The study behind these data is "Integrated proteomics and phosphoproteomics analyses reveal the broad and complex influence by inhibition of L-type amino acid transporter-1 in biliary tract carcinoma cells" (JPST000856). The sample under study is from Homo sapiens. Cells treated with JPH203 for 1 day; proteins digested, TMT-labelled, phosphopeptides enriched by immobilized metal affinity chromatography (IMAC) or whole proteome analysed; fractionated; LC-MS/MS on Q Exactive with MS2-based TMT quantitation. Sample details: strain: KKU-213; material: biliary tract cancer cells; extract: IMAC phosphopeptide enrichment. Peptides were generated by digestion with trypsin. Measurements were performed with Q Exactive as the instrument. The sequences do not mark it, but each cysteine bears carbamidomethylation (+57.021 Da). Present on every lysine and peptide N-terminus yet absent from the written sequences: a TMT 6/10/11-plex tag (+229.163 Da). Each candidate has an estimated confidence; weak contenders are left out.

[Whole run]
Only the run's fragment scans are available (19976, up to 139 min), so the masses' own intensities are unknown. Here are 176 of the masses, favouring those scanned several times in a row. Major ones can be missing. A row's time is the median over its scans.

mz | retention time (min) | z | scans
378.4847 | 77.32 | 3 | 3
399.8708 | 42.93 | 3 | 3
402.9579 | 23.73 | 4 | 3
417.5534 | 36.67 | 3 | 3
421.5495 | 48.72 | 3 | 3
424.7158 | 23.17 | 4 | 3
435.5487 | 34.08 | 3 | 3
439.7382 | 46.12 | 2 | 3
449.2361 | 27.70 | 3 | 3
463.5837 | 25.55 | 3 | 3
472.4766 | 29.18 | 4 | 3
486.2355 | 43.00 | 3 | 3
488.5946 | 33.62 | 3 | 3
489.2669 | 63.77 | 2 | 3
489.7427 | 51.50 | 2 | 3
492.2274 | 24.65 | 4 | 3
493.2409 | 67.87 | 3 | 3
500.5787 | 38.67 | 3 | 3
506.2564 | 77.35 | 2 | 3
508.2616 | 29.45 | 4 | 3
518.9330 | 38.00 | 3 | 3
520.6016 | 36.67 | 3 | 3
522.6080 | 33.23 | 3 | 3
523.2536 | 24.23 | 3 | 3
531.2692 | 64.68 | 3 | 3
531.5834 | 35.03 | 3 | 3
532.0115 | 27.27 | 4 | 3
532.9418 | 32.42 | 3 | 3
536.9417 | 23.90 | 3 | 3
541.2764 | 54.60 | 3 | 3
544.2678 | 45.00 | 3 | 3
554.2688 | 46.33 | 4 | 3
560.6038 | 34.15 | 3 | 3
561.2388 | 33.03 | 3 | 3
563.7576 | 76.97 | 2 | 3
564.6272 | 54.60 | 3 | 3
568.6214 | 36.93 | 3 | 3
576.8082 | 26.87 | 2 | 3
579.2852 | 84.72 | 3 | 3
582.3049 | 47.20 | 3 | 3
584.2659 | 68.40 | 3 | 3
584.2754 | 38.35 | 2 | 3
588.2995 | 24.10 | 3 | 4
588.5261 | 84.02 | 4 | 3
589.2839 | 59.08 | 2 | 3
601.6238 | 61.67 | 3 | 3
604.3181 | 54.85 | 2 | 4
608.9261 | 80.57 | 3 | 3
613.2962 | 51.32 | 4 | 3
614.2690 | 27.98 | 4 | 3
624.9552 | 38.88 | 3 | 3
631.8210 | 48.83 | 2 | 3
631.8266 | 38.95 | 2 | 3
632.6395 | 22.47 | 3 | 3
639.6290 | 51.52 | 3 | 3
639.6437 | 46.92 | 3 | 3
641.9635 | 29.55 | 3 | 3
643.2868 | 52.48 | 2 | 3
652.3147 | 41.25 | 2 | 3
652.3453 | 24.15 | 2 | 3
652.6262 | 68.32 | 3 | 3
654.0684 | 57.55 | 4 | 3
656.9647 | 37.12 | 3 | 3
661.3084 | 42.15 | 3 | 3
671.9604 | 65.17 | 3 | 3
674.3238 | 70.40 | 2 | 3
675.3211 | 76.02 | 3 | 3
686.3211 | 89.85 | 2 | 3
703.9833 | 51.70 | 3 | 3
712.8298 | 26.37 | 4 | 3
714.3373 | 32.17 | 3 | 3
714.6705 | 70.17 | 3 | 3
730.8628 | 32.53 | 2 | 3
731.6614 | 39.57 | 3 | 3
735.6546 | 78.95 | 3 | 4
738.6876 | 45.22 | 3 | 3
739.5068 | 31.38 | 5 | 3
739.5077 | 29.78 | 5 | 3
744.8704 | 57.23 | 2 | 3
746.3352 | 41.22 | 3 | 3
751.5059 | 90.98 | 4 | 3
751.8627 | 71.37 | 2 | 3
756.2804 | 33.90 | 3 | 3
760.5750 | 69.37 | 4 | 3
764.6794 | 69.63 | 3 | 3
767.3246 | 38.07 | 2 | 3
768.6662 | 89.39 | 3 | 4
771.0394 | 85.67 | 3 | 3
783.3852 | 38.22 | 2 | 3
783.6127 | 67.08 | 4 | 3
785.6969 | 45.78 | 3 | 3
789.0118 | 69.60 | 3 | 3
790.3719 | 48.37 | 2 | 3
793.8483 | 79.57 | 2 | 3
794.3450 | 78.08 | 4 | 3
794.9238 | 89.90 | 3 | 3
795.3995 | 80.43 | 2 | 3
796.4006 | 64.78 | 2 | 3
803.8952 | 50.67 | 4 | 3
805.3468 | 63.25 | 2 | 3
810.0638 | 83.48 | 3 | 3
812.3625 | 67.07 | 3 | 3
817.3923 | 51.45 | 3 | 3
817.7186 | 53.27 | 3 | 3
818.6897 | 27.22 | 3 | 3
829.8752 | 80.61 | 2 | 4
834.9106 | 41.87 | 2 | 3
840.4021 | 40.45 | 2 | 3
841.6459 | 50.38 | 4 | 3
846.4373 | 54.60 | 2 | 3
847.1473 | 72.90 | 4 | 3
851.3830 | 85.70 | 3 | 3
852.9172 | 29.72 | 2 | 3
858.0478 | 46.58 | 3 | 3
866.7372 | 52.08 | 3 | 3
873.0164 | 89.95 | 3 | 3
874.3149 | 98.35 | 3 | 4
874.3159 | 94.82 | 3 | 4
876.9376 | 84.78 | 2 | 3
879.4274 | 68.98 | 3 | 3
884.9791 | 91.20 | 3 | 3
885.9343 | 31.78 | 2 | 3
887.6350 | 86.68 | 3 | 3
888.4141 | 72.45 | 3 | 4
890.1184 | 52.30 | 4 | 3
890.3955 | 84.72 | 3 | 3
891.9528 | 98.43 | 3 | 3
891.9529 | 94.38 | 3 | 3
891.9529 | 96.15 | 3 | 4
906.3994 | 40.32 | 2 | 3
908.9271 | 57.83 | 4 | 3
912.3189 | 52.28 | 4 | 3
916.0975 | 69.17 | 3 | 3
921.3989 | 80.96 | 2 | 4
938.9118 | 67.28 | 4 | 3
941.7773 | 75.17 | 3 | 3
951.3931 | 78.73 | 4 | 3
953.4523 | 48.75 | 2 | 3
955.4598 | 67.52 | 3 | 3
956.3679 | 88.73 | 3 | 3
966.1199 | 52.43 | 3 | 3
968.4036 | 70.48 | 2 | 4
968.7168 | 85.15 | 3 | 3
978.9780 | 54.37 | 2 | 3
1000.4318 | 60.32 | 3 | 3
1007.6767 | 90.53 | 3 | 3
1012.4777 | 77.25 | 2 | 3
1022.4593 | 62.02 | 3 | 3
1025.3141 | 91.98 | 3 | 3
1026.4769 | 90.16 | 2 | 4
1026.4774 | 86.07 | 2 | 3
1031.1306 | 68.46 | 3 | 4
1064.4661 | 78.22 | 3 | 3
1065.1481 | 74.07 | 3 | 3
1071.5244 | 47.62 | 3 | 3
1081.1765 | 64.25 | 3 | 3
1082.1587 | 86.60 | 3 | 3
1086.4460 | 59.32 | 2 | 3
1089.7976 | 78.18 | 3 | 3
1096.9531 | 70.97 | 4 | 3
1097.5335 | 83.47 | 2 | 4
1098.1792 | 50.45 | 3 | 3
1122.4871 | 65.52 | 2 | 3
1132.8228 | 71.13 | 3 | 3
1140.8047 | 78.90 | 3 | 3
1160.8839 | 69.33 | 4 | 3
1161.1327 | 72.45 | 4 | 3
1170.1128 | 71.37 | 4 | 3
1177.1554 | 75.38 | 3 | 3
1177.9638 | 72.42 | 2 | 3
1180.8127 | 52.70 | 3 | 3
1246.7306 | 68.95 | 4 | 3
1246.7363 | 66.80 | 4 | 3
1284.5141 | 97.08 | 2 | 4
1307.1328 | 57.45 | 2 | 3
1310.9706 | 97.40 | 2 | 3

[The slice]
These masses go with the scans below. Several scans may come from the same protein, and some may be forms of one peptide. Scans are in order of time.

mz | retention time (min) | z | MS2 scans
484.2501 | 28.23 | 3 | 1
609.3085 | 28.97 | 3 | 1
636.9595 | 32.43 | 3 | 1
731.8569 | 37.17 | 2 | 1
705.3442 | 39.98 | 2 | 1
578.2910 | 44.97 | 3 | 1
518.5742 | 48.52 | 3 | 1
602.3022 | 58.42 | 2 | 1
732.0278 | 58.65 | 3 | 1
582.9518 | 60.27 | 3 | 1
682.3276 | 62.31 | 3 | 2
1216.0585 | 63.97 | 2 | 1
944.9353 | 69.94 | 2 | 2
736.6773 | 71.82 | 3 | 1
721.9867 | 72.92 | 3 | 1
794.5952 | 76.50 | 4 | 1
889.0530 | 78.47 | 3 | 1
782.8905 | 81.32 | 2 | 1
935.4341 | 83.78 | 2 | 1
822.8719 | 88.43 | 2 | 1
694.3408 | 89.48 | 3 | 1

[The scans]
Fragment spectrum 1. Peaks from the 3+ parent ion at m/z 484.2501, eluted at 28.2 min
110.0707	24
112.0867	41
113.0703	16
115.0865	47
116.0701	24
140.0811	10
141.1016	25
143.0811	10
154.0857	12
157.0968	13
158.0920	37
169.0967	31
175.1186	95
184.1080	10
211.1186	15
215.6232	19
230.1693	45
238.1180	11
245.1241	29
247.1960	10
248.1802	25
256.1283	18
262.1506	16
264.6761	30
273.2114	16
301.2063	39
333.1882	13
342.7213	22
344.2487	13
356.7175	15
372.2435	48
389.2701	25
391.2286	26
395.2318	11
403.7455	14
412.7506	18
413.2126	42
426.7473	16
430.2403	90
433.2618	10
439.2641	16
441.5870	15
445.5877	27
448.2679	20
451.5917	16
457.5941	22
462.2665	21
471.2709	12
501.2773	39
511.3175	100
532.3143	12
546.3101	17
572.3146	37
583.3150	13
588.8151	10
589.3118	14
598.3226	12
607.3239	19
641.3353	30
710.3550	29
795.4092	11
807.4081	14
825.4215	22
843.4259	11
Labelled peaks: 175.1186 [y1 +R], 262.1506 [y2 +S], 333.1882 [y3 +A], 430.2403 [y4 +P], 215.6232 [y4++], 501.2773 [y5 +A], 572.3146 [y6 +A], 301.2063 [b1 +A], 372.2435 [b2 +A], 264.6761 [b3++ +R], 356.7175 [b5++ +PS], 158.0920 [y1-NH3], 245.1241 [y2-NH3], 413.2126 [y4-NH3], 641.3353 [y7-H3PO4], 825.4215 [y9-H3PO4], 511.3175 [b3-NH3], 391.2286 [b6-H3PO4++], 426.7473 [b7-H3PO4++], 462.2665 [b8-H3PO4++], 546.3101 [b10-H3PO4++], 273.2114 [a1], 344.2487 [a2], 451.5917 [p-H3PO4+++], 115.0865 [int AA-CO], 141.1016 [int AP-CO], 143.0811 [int AA], 169.0967 [int AP], 238.1180 [int PAS-H2O], 256.1283 [int PAS], 112.0867 [immonium R-NH3], 230.1693 [cleaved tag]
Candidates:
- AARPSS[Phospho]AAPASR [0.98]

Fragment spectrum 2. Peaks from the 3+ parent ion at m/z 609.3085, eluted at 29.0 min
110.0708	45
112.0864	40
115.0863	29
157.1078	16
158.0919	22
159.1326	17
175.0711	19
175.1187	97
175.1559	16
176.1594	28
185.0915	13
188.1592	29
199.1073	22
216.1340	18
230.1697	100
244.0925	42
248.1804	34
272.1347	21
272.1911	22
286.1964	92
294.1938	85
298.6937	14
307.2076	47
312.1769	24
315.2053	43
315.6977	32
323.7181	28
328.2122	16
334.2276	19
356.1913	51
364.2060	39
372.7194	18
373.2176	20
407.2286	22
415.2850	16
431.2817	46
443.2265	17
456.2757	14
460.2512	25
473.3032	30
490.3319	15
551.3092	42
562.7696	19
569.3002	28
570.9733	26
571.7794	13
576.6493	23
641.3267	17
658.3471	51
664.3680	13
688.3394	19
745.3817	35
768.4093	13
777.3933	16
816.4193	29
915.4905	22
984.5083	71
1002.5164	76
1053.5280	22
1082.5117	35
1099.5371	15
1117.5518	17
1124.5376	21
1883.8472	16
Labelled peaks: 175.1187 [y1 +R], 373.2176 [y3 +PT], 460.2512 [y4 +S], 658.3471 [y6 +PT], 745.3817 [y7 +S], 816.4193 [y8 +A], 915.4905 [y9 +V], 473.3032 [b2 +SR], 315.2053 [b3++ +R], 372.7194 [b4++ +N[Deamidated]], 157.1078 [y1-H2O], 158.0919 [y1-NH3], 356.1913 [y3-NH3], 443.2265 [y4-NH3], 641.3267 [y6-NH3], 984.5083 [y10-H3PO4], 1099.5371 [y11-H3PO4], 456.2757 [b2-NH3], 364.2060 [b4-NH3++], 407.2286 [b5-H3PO4++], 576.6493 [p-H3PO4+++], 112.0864 [immonium R-NH3], 230.1697 [cleaved tag]
Candidates:
- SRRN[Deamidated]S[Phospho]VASPTSPTR [0.90]

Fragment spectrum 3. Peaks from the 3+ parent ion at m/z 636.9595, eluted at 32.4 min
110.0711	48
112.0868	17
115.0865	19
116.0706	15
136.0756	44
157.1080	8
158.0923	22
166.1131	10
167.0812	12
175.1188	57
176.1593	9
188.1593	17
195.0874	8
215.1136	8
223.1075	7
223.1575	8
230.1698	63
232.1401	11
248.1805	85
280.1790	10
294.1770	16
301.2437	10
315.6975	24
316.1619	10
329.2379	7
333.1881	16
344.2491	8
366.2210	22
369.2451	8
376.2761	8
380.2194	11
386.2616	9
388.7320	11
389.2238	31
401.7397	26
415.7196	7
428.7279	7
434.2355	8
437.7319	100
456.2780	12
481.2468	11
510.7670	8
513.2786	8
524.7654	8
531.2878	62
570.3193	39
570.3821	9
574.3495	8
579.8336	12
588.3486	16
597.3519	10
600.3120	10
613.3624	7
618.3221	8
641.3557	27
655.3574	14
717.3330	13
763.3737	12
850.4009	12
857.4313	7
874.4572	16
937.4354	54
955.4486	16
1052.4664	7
Labelled peaks: 175.1188 [y1 +R], 232.1401 [y2 +G], 333.1881 [y3 +T], 434.2355 [y4 +T], 531.2878 [y5 +P], 618.3221 [y6 +S], 294.1770 [b3++ +RSN], 380.2194 [b5++ +AT], 874.4572 [b6 +N[Deamidated]], 437.7319 [b6++], 157.1080 [y1-H2O], 158.0923 [y1-NH3], 215.1136 [y2-NH3], 316.1619 [y3-NH3], 513.2786 [y5-H2O], 600.3120 [y6-H2O], 763.3737 [y7-H2O], 850.4009 [y8-H2O], 937.4354 [y9-H3PO4], 1052.4664 [y10-H3PO4], 456.2780 [b2-NH3], 570.3193 [b3-NH3], 641.3557 [b4-NH3], 857.4313 [b6-NH3], 428.7279 [b6-H2O++], 112.0868 [immonium R-NH3], 136.0756 [immonium Y], 230.1698 [cleaved tag]
Candidates:
- RSNATN[Deamidated]S[Phospho]SYSPTTGR [0.90]

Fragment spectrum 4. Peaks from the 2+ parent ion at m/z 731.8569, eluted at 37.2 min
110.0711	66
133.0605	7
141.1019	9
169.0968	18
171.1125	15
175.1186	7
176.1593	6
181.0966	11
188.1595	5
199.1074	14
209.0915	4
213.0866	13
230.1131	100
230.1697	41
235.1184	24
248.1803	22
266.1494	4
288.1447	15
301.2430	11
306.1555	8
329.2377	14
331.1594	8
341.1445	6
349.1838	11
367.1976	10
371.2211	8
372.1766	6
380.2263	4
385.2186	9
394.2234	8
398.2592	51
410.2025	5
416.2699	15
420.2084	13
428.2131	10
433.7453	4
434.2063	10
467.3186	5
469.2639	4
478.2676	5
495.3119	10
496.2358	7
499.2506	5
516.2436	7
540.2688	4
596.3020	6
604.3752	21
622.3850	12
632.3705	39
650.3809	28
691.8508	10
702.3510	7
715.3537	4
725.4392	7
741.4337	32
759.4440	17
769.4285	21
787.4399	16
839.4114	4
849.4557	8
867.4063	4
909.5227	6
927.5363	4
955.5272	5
Labelled peaks: -
Candidates: no reliable match

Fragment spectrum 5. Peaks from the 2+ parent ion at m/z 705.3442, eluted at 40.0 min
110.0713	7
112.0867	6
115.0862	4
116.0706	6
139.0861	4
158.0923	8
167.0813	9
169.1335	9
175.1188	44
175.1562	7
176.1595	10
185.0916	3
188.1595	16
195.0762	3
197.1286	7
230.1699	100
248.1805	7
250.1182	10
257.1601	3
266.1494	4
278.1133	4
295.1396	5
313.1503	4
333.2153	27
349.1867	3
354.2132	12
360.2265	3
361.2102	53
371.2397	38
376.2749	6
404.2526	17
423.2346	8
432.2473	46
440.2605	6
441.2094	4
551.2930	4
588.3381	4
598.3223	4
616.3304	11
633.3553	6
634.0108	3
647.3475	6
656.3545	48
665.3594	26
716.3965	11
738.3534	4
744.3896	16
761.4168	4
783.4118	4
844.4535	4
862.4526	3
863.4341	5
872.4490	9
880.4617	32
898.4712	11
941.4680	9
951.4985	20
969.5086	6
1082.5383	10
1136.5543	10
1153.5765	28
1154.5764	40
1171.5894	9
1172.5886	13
Labelled peaks: 175.1188 [y1 +R], 371.2397 [y3 +PV], 361.2102 [b1 +M], 432.2473 [b2 +A], 616.3304 [b4 +PS], 744.3896 [b5 +Q], 872.4490 [b6 +Q], 158.0923 [y1-NH3], 257.1601 [y2-NH3], 354.2132 [y3-NH3], 440.2605 [y4-H3PO4], 783.4118 [y7-H3PO4], 880.4617 [y8-H3PO4], 951.4985 [y9-H3PO4], 598.3223 [b4-H2O], 941.4680 [b7-H3PO4], 333.2153 [a1], 404.2526 [a2], 588.3381 [a4], 716.3965 [a5], 844.4535 [a6], 656.3545 [p-H3PO4++], 167.0813 [int PS-H2O], 169.1335 [int PV-CO], 185.0916 [int PS], 197.1286 [int PV], 295.1396 [int PSQ-H2O], 313.1503 [int PSQ], 441.2094 [int PSQQ], 112.0867 [immonium R-NH3], 230.1699 [cleaved tag]
Candidates:
- MAPSQQS[Phospho]PVR [0.99]

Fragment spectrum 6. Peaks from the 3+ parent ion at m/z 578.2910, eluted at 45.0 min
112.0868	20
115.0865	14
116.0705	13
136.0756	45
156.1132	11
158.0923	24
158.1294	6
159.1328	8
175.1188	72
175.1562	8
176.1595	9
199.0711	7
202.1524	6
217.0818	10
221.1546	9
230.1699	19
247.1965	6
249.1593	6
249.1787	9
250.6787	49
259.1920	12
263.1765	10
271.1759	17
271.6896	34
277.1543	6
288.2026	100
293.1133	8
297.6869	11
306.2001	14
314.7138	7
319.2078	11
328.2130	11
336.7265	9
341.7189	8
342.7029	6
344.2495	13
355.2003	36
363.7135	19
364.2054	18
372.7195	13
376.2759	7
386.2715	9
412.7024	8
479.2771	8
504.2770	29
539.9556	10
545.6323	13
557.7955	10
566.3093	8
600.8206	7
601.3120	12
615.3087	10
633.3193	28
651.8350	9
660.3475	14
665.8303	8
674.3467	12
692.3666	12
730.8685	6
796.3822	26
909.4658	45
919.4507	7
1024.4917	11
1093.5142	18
Labelled peaks: 175.1188 [y1 +R], 288.2026 [y2 +L], 504.2770 [y4 +SE], 633.3193 [y5 +E], 796.3822 [y6 +Y], 909.4658 [y7 +L], 1024.4917 [y8 +D], 386.2715 [b1 +R], 271.6896 [b2++ +R], 412.7024 [b4++ +S[Phospho]D], 158.0923 [y1-NH3], 271.1759 [y2-NH3], 1093.5142 [y9-H3PO4], 263.1765 [b2-NH3++], 306.2001 [b3-H3PO4++], 363.7135 [b4-H3PO4++], 566.3093 [b7-H3PO4++], 674.3467 [b9-H3PO4++], 545.6323 [p-H3PO4+++], 199.0711 [int ES-H2O], 217.0818 [int ES], 249.1593 [int LY-CO], 277.1543 [int LY], 293.1133 [int YE], 112.0868 [immonium R-NH3], 136.0756 [immonium Y], 230.1699 [cleaved tag]
Candidates:
- RRS[Phospho]DLYESELR [0.99]

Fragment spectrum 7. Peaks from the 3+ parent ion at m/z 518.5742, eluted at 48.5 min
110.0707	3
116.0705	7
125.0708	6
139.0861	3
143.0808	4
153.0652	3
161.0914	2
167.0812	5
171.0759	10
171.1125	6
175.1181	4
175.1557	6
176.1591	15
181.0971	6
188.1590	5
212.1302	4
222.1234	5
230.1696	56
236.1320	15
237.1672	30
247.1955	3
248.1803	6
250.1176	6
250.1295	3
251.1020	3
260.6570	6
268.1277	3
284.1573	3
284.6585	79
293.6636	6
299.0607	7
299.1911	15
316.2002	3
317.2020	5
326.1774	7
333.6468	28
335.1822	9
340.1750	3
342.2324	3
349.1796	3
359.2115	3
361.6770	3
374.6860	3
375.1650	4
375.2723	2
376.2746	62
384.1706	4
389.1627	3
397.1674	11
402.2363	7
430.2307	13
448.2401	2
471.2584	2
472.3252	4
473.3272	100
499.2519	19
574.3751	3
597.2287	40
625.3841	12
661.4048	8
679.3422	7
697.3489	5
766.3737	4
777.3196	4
Labelled peaks: 376.2746 [y1 +K], 473.3272 [y2 +P], 237.1672 [y2++], 574.3751 [y3 +T], 661.4048 [y4 +S], 397.1674 [b1 +S[Phospho]], 430.2307 [b2-H3PO4], 597.2287 [b3-H3PO4], 230.1696 [cleaved tag]
Candidates:
- S[Phospho]MS[Phospho]PTSTPK [0.95]

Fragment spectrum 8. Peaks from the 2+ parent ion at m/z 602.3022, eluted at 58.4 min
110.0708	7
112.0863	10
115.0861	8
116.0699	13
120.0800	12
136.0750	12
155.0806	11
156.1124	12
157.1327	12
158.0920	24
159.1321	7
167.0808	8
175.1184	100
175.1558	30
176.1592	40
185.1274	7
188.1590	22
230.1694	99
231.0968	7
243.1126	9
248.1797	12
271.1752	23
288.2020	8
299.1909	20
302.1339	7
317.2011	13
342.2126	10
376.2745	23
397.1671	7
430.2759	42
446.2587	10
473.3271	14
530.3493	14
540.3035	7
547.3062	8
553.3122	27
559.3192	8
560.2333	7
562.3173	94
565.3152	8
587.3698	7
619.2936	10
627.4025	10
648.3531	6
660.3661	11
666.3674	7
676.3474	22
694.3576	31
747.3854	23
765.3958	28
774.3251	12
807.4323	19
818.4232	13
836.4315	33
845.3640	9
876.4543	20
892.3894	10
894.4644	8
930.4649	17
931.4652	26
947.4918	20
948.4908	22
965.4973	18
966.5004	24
Labelled peaks: 175.1184 [y1 +R], 288.2020 [y2 +I], 430.2759 [y4 +AA], 559.3192 [y5 +E], 660.3661 [y6 +T], 807.4323 [y7 +F], 397.1671 [b1 +S[Phospho]], 774.3251 [b4 +FTE], 845.3640 [b5 +A], 158.0920 [y1-NH3], 271.1752 [y2-NH3], 342.2126 [y3-NH3], 446.2587 [b2-H3PO4], 547.3062 [b3-H3PO4], 676.3474 [b4-H3PO4], 747.3854 [b5-H3PO4], 818.4232 [b6-H3PO4], 553.3122 [p-H3PO4++], 302.1339 [int TEA], 112.0863 [immonium R-NH3], 120.0800 [immonium F], 230.1694 [cleaved tag]
Candidates:
- S[Phospho]FTEAAIR [0.99]

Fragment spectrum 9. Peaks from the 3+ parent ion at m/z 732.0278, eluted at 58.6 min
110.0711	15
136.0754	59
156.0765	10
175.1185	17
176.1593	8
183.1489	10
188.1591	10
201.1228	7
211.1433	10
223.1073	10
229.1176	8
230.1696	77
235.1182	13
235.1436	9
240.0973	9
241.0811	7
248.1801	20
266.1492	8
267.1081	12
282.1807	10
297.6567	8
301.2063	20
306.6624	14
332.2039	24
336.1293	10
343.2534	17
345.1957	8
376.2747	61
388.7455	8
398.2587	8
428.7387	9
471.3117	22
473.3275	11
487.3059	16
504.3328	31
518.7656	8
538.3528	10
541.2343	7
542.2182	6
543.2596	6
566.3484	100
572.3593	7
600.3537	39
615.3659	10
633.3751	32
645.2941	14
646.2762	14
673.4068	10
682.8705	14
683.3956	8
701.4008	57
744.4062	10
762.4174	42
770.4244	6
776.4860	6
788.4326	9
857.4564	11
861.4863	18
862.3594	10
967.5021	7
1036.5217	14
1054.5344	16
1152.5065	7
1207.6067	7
Labelled peaks: 376.2747 [y1 +K], 504.3328 [y2 +Q], 633.3751 [y3 +E], 762.4174 [y4 +E], 861.4863 [y5 +V], 343.2534 [b1 +L], 471.3117 [b2 +Q], 600.3537 [b3 +E], 701.4008 [b4 +T], 788.4326 [b5 +S], 487.3059 [y2-NH3], 615.3659 [y3-H2O], 744.4062 [y4-H2O], 683.3956 [b4-H2O], 770.4244 [b5-H2O], 857.4564 [b6-H3PO4], 1152.5065 [b8-H2O], 572.3593 [a3], 673.4068 [a4], 201.1228 [int VE-CO], 229.1176 [int VE], 136.0754 [immonium Y], 230.1696 [cleaved tag]
Candidates:
- LQETSS[Phospho]QSYVEEQK [0.75]
- LQETSSQS[Phospho]YVEEQK [0.15]

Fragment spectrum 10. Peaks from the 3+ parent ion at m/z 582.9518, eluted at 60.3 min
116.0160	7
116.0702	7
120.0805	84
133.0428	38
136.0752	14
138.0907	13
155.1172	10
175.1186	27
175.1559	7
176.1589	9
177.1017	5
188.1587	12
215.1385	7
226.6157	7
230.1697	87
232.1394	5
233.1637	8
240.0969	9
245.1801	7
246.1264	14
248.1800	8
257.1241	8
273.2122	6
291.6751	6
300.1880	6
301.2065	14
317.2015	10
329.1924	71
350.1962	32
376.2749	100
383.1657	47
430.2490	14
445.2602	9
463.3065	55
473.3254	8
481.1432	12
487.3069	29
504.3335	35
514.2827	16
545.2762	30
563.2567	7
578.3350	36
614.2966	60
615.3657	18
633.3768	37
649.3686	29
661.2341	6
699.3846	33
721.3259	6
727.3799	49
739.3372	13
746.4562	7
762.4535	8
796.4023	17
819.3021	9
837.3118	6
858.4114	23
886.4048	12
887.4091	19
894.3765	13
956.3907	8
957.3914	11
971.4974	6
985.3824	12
Labelled peaks: 376.2749 [y1 +K], 463.3065 [y2 +S], 578.3350 [y3 +D], 649.3686 [y4 +A], 762.4535 [y5 +L], 301.2065 [b1 +A], 430.2490 [b2 +E], 545.2762 [b3 +D], 985.3824 [b6 +S[Phospho]IC], 614.2966 [b4-H3PO4], 727.3799 [b5-H3PO4], 887.4091 [b6-H3PO4], 273.2122 [a1], 957.3914 [a6], 133.0428 [immonium C(cam)], 230.1697 [cleaved tag]
Candidates:
- AEDS[Phospho]ICLADSK [0.99]

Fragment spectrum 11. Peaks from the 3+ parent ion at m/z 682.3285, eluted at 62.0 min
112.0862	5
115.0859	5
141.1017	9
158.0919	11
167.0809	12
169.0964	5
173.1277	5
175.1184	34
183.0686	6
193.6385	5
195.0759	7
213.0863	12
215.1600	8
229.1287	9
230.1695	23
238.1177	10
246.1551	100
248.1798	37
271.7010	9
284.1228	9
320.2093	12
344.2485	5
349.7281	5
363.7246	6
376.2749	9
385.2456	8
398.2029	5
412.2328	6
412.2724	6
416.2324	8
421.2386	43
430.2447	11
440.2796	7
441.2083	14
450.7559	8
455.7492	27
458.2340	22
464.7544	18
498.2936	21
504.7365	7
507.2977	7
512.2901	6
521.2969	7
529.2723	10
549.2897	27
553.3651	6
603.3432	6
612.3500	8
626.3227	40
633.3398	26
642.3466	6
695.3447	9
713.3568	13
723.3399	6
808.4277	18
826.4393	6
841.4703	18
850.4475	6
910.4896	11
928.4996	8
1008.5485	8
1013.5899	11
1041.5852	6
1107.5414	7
Labelled peaks: 175.1184 [y1 +R], 246.1551 [y2 +A], 458.2340 [y4 +PD], 529.2723 [y5 +A], 626.3227 [y6 +P], 193.6385 [b1++ +R], 158.0919 [y1-NH3], 229.1287 [y2-NH3], 441.2083 [y4-NH3], 695.3447 [y7-H3PO4], 808.4277 [y8-H3PO4], 1008.5485 [y10-H3PO4], 440.2796 [b2-NH3], 553.3651 [b3-NH3], 320.2093 [b4-H3PO4++], 363.7246 [b5-H3PO4++], 841.4703 [b6-H3PO4], 421.2386 [b6-H3PO4++], 928.4996 [b7-H3PO4], 464.7544 [b7-H3PO4++], 504.7365 [b7-H2O++], 1041.5852 [b8-H3PO4], 521.2969 [b8-H3PO4++], 141.1017 [int PA-CO], 169.0964 [int PA], 213.0863 [int PD], 284.1228 [int APD], 112.0862 [immonium R-NH3], 230.1695 [cleaved tag]
Candidates:
- RALS[Phospho]SDSILS[Phospho]PAPDAR [0.90]
- RALSS[Phospho]DSILS[Phospho]PAPDAR [0.05]

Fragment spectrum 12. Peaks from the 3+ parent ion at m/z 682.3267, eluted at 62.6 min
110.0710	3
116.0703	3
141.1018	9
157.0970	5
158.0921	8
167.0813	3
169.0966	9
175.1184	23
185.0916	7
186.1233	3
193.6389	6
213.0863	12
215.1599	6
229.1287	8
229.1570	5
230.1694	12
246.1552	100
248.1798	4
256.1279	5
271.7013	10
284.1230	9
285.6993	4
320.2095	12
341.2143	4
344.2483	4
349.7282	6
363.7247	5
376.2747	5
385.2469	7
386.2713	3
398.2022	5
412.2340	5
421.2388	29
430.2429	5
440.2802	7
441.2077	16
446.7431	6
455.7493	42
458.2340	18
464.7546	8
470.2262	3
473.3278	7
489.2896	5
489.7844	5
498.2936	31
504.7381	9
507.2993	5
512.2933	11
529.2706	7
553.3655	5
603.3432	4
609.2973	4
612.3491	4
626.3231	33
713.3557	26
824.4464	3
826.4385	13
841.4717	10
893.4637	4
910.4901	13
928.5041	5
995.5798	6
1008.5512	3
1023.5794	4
The same precursor as scan 11. A modification may sit on another residue here, which would move the fragments between the two sites. The peaks in common include that scan's b1++, y1, y2, y4, y5 and y6.
Labelled peaks: 175.1184 [y1 +R], 246.1552 [y2 +A], 458.2340 [y4 +PD], 529.2706 [y5 +A], 626.3231 [y6 +P], 713.3557 [y7 +S], 826.4385 [y8 +L], 386.2713 [b1 +R], 193.6389 [b1++], 229.1570 [b2++ +A], 285.6993 [b3++ +L], 470.2262 [b6++ +S[Phospho]SD], 158.0921 [y1-NH3], 229.1287 [y2-NH3], 441.2077 [y4-NH3], 609.2973 [y6-NH3], 1008.5512 [y10-H3PO4], 440.2802 [b2-NH3], 553.3655 [b3-NH3], 320.2095 [b4-H3PO4++], 363.7247 [b5-H3PO4++], 841.4717 [b6-H3PO4], 421.2388 [b6-H3PO4++], 504.7381 [b7-H3PO4++], 141.1018 [int PA-CO], 157.0970 [int SP-CO], 167.0813 [int SP-H2O], 169.0966 [int PA], 185.0916 [int SP], 213.0863 [int PD], 256.1279 [int SPA], 284.1230 [int APD], 230.1694 [cleaved tag]
Candidates:
- RALS[Phospho]SDS[Phospho]ILSPAPDAR [0.90]
- RALSS[Phospho]DS[Phospho]ILSPAPDAR [0.05]

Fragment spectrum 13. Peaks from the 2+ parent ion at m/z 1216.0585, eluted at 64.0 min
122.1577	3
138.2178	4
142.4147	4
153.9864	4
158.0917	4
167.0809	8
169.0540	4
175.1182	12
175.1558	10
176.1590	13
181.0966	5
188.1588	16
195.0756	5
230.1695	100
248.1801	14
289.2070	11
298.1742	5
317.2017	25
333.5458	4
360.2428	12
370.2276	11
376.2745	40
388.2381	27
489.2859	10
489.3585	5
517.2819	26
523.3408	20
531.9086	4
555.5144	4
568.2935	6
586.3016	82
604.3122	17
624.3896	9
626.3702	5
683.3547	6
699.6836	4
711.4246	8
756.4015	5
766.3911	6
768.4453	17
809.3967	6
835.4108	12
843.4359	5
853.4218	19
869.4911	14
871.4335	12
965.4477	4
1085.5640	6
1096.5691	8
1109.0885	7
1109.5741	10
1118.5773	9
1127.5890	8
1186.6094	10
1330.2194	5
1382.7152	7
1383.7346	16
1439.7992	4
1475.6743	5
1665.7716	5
Labelled peaks: 376.2745 [y1 +K], 523.3408 [y2 +F], 624.3896 [y3 +T], 711.4246 [y4 +S], 768.4453 [y5 +G], 869.4911 [y6 +T], 1085.5640 [y8 +SE], 1186.6094 [y9 +T], 317.2017 [b1 +S], 388.2381 [b2 +A], 517.2819 [b3 +E], 604.3122 [b4 +S], 370.2276 [b2-H2O], 586.3016 [b4-H2O], 683.3547 [b5-H2O], 289.2070 [a1], 360.2428 [a2], 489.2859 [a3], 298.1742 [int PVT], 230.1695 [cleaved tag]
Candidates:
- SAESPT[Phospho]S[Phospho]PVTSETGSTFK [0.65]
- SAES[Phospho]PTS[Phospho]PVTSETGSTFK [0.15]
- SAESPTS[Phospho]PVT[Phospho]SETGSTFK [0.10]

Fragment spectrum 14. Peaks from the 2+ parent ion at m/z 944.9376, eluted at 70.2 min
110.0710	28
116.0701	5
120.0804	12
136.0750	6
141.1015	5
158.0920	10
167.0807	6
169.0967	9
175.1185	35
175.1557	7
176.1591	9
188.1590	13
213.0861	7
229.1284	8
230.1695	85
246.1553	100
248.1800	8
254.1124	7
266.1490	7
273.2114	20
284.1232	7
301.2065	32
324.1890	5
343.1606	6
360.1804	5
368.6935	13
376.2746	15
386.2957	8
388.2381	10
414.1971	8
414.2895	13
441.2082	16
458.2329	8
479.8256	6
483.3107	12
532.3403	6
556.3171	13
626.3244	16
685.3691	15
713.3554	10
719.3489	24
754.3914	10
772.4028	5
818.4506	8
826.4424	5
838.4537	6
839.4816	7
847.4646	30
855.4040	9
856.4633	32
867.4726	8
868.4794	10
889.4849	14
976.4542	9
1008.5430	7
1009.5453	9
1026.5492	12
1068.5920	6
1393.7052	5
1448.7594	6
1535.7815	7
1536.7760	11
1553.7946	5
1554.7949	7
Relative to scan 12, the neutral mass is about 156.10 Da lighter. The peaks in common include that scan's y1, y2, y4, y6, y7 and y8.
Labelled peaks: 175.1185 [y1 +R], 246.1553 [y2 +A], 458.2329 [y4 +PD], 626.3244 [y6 +PA], 713.3554 [y7 +S], 826.4424 [y8 +L], 301.2065 [b1 +A], 414.2895 [b2 +L], 158.0920 [y1-NH3], 229.1284 [y2-NH3], 441.2082 [y4-NH3], 1008.5430 [y10-H3PO4], 483.3107 [b3-H3PO4], 685.3691 [b5-H3PO4], 273.2114 [a1], 386.2957 [a2], 266.1490 [int PAP], 284.1232 [int APD], 230.1695 [cleaved tag], 1009.5453 [y10-H3PO4 13C]
Candidates:
- ALS[Phospho]SDS[Phospho]ILSPAPDAR [0.55]
- ALSS[Phospho]DS[Phospho]ILSPAPDAR [0.20]
- ALS[Phospho]S[Phospho]DSILSPAPDAR [0.10]
- ALS[Phospho]SDSILS[Phospho]PAPDAR [0.10]

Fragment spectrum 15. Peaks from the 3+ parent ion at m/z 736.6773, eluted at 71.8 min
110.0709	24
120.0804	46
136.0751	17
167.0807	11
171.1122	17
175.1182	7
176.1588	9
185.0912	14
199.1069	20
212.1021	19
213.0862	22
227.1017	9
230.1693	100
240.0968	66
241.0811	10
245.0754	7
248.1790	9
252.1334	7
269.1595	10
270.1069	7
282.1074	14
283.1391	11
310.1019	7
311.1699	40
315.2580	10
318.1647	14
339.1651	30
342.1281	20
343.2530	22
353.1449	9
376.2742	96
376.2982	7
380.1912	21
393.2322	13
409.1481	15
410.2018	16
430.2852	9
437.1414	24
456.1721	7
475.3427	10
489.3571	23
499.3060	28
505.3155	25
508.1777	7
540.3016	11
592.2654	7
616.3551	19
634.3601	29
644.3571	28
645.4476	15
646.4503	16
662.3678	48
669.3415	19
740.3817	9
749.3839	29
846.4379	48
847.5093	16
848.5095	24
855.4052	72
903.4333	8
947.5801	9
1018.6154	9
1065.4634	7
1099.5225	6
Labelled peaks: 376.2742 [y1 +K], 505.3155 [y2 +E], 634.3601 [y3 +E], 749.3839 [y4 +D], 846.4379 [y5 +P], 343.2530 [b1 +I], 430.2852 [b2 +S], 499.3060 [b3-H3PO4], 662.3678 [b4-H3PO4], 315.2580 [a1], 342.1281 [int PED], 456.1721 [int PEDN], 120.0804 [immonium F], 136.0751 [immonium Y], 230.1693 [cleaved tag]
Candidates:
- ISS[Phospho]YPEDNFPDEEK [0.95]

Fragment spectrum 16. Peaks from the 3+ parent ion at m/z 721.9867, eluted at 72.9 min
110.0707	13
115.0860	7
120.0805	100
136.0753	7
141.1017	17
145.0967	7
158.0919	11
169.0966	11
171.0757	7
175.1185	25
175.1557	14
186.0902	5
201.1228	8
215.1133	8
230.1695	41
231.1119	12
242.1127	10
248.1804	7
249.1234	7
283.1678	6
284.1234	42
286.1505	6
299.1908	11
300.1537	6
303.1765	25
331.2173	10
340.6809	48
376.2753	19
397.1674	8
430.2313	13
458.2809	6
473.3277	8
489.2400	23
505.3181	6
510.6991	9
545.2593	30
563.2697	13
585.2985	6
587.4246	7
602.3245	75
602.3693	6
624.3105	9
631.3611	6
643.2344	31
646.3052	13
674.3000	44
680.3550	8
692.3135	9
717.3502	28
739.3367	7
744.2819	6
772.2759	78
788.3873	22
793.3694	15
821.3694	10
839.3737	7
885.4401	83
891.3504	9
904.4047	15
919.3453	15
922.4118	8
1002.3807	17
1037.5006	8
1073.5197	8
Labelled peaks: 175.1185 [y1 +R], 303.1765 [y3 +AG], 489.2400 [y5 +GE], 602.3245 [y6 +L], 717.3502 [y7 +D], 788.3873 [y8 +A], 885.4401 [y9 +P], 1073.5197 [y11 +ST], 397.1674 [b1 +S[Phospho]], 643.2344 [b3 +MD], 772.2759 [b4 +E], 919.3453 [b5 +F], 158.0919 [y1-NH3], 215.1133 [y2-NH3], 286.1505 [y3-NH3], 585.2985 [y6-NH3], 430.2313 [b2-H3PO4], 545.2593 [b3-H3PO4], 674.3000 [b4-H3PO4], 821.3694 [b5-H3PO4], 922.4118 [b6-H3PO4], 1002.3807 [b6-H2O], 744.2819 [a4], 891.3504 [a5], 141.1017 [int PA-CO], 169.0966 [int PA], 231.1119 [int FT-H2O], 249.1234 [int FT], 284.1234 [int PAD], 300.1537 [int ADL], 120.0805 [immonium F], 230.1695 [cleaved tag]
Candidates:
- S[Phospho]MDEFTASTPADLGEAGR [0.99]

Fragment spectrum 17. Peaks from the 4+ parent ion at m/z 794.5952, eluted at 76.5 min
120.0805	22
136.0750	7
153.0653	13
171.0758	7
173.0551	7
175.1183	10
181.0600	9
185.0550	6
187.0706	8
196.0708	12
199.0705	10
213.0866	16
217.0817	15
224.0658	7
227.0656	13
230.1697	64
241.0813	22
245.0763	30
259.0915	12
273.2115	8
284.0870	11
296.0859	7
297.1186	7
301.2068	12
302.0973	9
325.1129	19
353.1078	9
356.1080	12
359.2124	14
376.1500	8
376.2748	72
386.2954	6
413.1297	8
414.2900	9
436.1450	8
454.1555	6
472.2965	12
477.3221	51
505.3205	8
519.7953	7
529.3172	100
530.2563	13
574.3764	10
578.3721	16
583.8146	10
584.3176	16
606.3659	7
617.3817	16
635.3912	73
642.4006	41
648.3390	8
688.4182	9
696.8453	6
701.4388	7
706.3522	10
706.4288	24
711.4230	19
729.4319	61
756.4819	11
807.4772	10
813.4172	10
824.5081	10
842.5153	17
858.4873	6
Labelled peaks: 376.2748 [y1 +K], 477.3221 [y2 +T], 578.3721 [y3 +T], 635.3912 [y4 +G], 706.4288 [y5 +A], 807.4772 [y6 +T], 301.2068 [b1 +A], 414.2900 [b2 +L], 529.3172 [b3 +D], 642.4006 [b4 +I], 729.4319 [b5 +S], 842.5153 [b6 +L], 617.3817 [y4-H2O], 688.4182 [y5-H2O], 711.4230 [b5-H2O], 824.5081 [b6-H2O], 273.2115 [a1], 386.2954 [a2], 701.4388 [a5], 173.0551 [int GD], 187.0706 [int GE], 217.0817 [int ED-CO], 227.0656 [int ED-H2O], 241.0813 [int EE-H2O], 245.0763 [int ED], 259.0915 [int EE], 284.0870 [int DEG-H2O], 302.0973 [int DEG], 230.1697 [cleaved tag]
Candidates:
- ALDISLS[Phospho]S[Phospho]GEEDEGDEEDSTAGTTK with an M+1 precursor [0.65]
- ALDISLS[Phospho]SGEEDEGDEEDS[Phospho]TAGTTK with an M+1 precursor [0.15]
- ALDISLSS[Phospho]GEEDEGDEEDS[Phospho]TAGTTK with an M+1 precursor [0.15]

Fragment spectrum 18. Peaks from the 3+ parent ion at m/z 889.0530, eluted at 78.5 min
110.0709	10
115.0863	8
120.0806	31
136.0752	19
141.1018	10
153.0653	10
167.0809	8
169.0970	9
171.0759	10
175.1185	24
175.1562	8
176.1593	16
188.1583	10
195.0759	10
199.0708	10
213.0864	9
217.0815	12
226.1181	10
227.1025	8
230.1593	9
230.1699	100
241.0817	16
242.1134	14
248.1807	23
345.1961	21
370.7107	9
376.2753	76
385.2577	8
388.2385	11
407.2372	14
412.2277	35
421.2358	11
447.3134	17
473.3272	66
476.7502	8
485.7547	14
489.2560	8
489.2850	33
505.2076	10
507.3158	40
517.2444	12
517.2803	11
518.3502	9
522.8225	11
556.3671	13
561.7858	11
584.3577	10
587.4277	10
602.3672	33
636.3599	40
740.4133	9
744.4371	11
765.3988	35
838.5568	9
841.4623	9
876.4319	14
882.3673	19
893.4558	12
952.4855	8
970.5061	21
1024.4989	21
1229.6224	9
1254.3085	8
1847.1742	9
Labelled peaks: 376.2753 [y1 +K], 507.3158 [y2 +M], 636.3599 [y3 +E], 765.3988 [y4 +E], 893.4558 [y5 +Q], 1024.4989 [y6 +M], 388.2385 [b2 +SA], 489.2850 [b3 +T], 602.3672 [b4 +L], 876.4319 [y5-NH3], 584.3577 [b4-H2O], 230.1699 [cleaved tag]
Candidates:
- SATLS[Phospho]S[Phospho]TESTASEMQEEMK [0.25]
- SATLS[Phospho]ST[Phospho]ESTASEMQEEMK [0.15]
- SATLS[Phospho]STES[Phospho]TASEMQEEMK [0.10]
- SATLSS[Phospho]TES[Phospho]TASEMQEEMK [0.10]

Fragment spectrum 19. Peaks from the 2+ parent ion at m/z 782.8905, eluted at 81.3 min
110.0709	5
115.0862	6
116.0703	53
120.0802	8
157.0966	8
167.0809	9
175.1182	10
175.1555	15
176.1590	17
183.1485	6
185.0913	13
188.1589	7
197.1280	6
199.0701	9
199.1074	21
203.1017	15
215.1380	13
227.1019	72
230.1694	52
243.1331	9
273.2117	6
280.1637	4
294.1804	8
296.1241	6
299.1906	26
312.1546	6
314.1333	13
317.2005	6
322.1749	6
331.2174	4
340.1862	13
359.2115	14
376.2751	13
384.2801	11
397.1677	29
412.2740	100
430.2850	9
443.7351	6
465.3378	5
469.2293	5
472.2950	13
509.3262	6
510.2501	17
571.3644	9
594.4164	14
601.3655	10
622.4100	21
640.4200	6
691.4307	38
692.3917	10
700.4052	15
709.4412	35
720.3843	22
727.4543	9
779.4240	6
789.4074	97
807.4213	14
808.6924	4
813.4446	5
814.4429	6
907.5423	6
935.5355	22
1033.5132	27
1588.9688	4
Labelled peaks: 116.0703 [y1 +P], 203.1017 [y2 +S], 397.1677 [b1 +S[Phospho]], 510.2501 [b2 +L], 720.3843 [b4 +PL], 807.4213 [b5 +S], 1033.5132 [b7 +PE], 185.0913 [y2-H2O], 412.2740 [b2-H3PO4], 509.3262 [b3-H3PO4], 622.4100 [b4-H3PO4], 709.4412 [b5-H3PO4], 789.4074 [b5-H2O], 935.5355 [b7-H3PO4], 692.3917 [a4], 779.4240 [a5], 199.1074 [int PE-CO], 215.1380 [int EL-CO], 227.1019 [int PE], 243.1331 [int EL], 296.1241 [int SPE-H2O], 314.1333 [int SPE], 322.1749 [int PEL-H2O], 340.1862 [int PEL], 469.2293 [int PELE], 230.1694 [cleaved tag]
Candidates:
- S[Phospho]LPLSPELESSP [0.99]

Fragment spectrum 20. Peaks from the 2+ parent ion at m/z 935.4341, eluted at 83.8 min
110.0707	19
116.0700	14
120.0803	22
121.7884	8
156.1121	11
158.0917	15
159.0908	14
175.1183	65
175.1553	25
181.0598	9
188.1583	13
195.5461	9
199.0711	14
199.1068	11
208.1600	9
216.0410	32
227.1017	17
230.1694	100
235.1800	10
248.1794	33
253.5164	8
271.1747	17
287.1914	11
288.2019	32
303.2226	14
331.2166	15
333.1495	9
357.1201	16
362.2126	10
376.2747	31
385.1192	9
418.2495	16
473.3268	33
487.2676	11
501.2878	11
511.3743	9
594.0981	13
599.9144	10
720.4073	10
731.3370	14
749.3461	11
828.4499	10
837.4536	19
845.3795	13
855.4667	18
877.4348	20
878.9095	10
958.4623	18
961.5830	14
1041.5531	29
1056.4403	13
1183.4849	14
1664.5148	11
Labelled peaks: 175.1183 [y1 +R], 288.2019 [y2 +L], 1041.5531 [y8], 331.2166 [b1 +T], 418.2495 [b2 +S], 1056.4403 [b7], 158.0917 [y1-NH3], 271.1747 [y2-NH3], 487.2676 [b3-H3PO4], 731.3370 [b5-H3PO4], 845.3795 [b6-H3PO4], 958.4623 [b7-H3PO4], 303.2226 [a1], 216.0410 [immonium Y(ph)], 230.1694 [cleaved tag]
Candidates:
- TSS[Phospho]EDNLY[Phospho]LAVLR [0.95]

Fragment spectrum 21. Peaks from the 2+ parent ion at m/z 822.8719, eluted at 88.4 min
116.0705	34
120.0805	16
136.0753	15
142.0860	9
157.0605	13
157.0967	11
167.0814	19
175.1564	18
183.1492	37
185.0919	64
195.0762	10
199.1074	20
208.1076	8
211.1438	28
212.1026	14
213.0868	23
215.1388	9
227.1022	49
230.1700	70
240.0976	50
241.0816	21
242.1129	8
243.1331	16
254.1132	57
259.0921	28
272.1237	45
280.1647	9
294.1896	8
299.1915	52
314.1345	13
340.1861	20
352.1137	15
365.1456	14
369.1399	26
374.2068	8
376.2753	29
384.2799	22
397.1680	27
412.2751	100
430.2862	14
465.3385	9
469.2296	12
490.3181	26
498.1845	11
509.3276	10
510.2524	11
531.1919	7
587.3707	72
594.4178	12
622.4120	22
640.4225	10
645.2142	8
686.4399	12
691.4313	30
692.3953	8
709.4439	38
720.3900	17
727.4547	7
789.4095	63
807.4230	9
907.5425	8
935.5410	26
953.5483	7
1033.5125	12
Compared with scan 19, this peptide measures about 79.96 Da heavier. The peaks in common include that scan's b1, b2, b4, b5, b7 and y1.
Labelled peaks: 116.0705 [y1 +P], 397.1680 [b1 +S[Phospho]], 510.2524 [b2 +L], 720.3900 [b4 +PL], 807.4230 [b5 +S], 1033.5125 [b7 +PE], 185.0919 [y2-H3PO4], 272.1237 [y3-H3PO4], 412.2751 [b2-H3PO4], 509.3276 [b3-H3PO4], 622.4120 [b4-H3PO4], 709.4439 [b5-H3PO4], 789.4095 [b5-H2O], 935.5410 [b7-H3PO4], 692.3953 [a4], 314.1345 [int SPE], 340.1861 [int PEL], 469.2296 [int PELE], 230.1700 [cleaved tag]
Candidates:
- S[Phospho]LPLSPELESS[Phospho]P [0.90]
- S[Phospho]LPLSPELES[Phospho]SP [0.05]

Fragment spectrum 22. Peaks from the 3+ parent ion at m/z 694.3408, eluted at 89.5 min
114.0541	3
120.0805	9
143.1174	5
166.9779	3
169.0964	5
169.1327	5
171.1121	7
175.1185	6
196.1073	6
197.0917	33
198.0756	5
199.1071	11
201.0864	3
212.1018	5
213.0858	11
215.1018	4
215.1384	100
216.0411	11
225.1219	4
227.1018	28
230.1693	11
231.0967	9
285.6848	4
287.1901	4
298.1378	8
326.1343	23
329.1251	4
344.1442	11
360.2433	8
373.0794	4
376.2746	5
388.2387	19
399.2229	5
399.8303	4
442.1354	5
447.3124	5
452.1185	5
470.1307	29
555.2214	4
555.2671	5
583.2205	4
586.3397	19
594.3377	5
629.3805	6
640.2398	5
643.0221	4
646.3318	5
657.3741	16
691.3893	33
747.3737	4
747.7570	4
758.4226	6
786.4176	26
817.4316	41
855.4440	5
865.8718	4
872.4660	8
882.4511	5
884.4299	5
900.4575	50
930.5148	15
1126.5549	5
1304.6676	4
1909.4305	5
Labelled peaks: 215.1384 [y2 +PV], 287.1901 [b1 +G], 388.2387 [b2 +T], 586.3397 [b4 +PT], 657.3741 [b5 +A], 786.4176 [b6 +E], 900.4575 [b7 +N], 1126.5549 [b9 +PE], 882.4511 [b7-H2O], 360.2433 [a2], 629.3805 [a5], 758.4226 [a6], 872.4660 [a7], 399.2229 [int LGLD], 452.1185 [int PEY[Phospho]-H2O], 470.1307 [int PEY[Phospho]], 640.2398 [int PEY[Phospho]LG], 216.0411 [immonium Y(ph)], 230.1693 [cleaved tag]
Candidates:
- GTPTAENPEY[Phospho]LGLDVPV [0.99]

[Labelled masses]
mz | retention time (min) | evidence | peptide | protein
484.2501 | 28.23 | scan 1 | AARPSS[Phospho]AAPASR | CCDC120
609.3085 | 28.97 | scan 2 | SRRN[Deamidated]S[Phospho]VASPTSPTR | CCDC120
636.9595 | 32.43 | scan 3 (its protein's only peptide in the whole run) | RSNATN[Deamidated]S[Phospho]SYSPTTGR | TIAM1 (rests on one peptide)
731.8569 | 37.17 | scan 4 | not assigned | -
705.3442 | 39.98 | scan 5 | MAPSQQS[Phospho]PVR | ABI2
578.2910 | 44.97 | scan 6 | RRS[Phospho]DLYESELR | CIT
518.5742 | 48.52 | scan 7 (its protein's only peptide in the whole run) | S[Phospho]MS[Phospho]PTSTPK | PCF11 (rests on one peptide)
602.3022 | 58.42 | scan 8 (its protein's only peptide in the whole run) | S[Phospho]FTEAAIR | SSX2IP (rests on one peptide)
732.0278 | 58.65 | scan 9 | LQETSS[Phospho]QSYVEEQK (site uncertain) | KRI1
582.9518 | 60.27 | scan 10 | AEDS[Phospho]ICLADSK | WAPL
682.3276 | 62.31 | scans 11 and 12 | RALS[Phospho]SDS[Phospho]ILSPAPDAR (site uncertain) | MISP
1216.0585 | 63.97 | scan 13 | SAESPT[Phospho]S[Phospho]PVTSETGSTFK (site uncertain) | AKAP12
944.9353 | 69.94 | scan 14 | ALS[Phospho]SDS[Phospho]ILSPAPDAR (site uncertain) | MISP
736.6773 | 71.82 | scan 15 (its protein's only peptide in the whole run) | ISS[Phospho]YPEDNFPDEEK | MAP4K5 (rests on one peptide)
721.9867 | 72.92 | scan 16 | S[Phospho]MDEFTASTPADLGEAGR | WAPL
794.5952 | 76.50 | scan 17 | ALDISLS[Phospho]S[Phospho]GEEDEGDEEDSTAGTTK with an M+1 precursor (site uncertain) | FTSJ3
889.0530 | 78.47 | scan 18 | SATLS[Phospho]S[Phospho]TESTASEMQEEMK (only a guess) | AKAP12, if the peptide is right
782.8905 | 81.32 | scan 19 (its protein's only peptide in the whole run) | S[Phospho]LPLSPELESSP | CDC42BPG (rests on one peptide)
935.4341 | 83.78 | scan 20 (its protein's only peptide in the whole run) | TSS[Phospho]EDNLY[Phospho]LAVLR | PLEC (rests on one peptide)
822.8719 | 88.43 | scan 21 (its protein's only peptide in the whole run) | S[Phospho]LPLSPELESS[Phospho]P (site uncertain) | CDC42BPG (rests on one peptide)
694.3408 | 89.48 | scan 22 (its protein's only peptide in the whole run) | GTPTAENPEY[Phospho]LGLDVPV | ERBB2 (rests on one peptide)

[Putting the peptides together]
- Scans 1 and 2: 2 peptides of Coiled-coil domain-containing protein 120 (CCDC120, Q96HB5). These scans cover residues 276-289 and 420-431 of its 630 residues.
- Scans 10 and 16: 2 peptides of Wings apart-like protein homolog (WAPL, Q7Z5K2). These scans cover residues 380-397 and 901-911 of its 1190 residues.
- Scans 11, 12 and 14: 2 peptides of Mitotic interactor and substrate of PLK1 (MISP, Q8IVT2). These scans cover residues 391-406 of its 679 residues.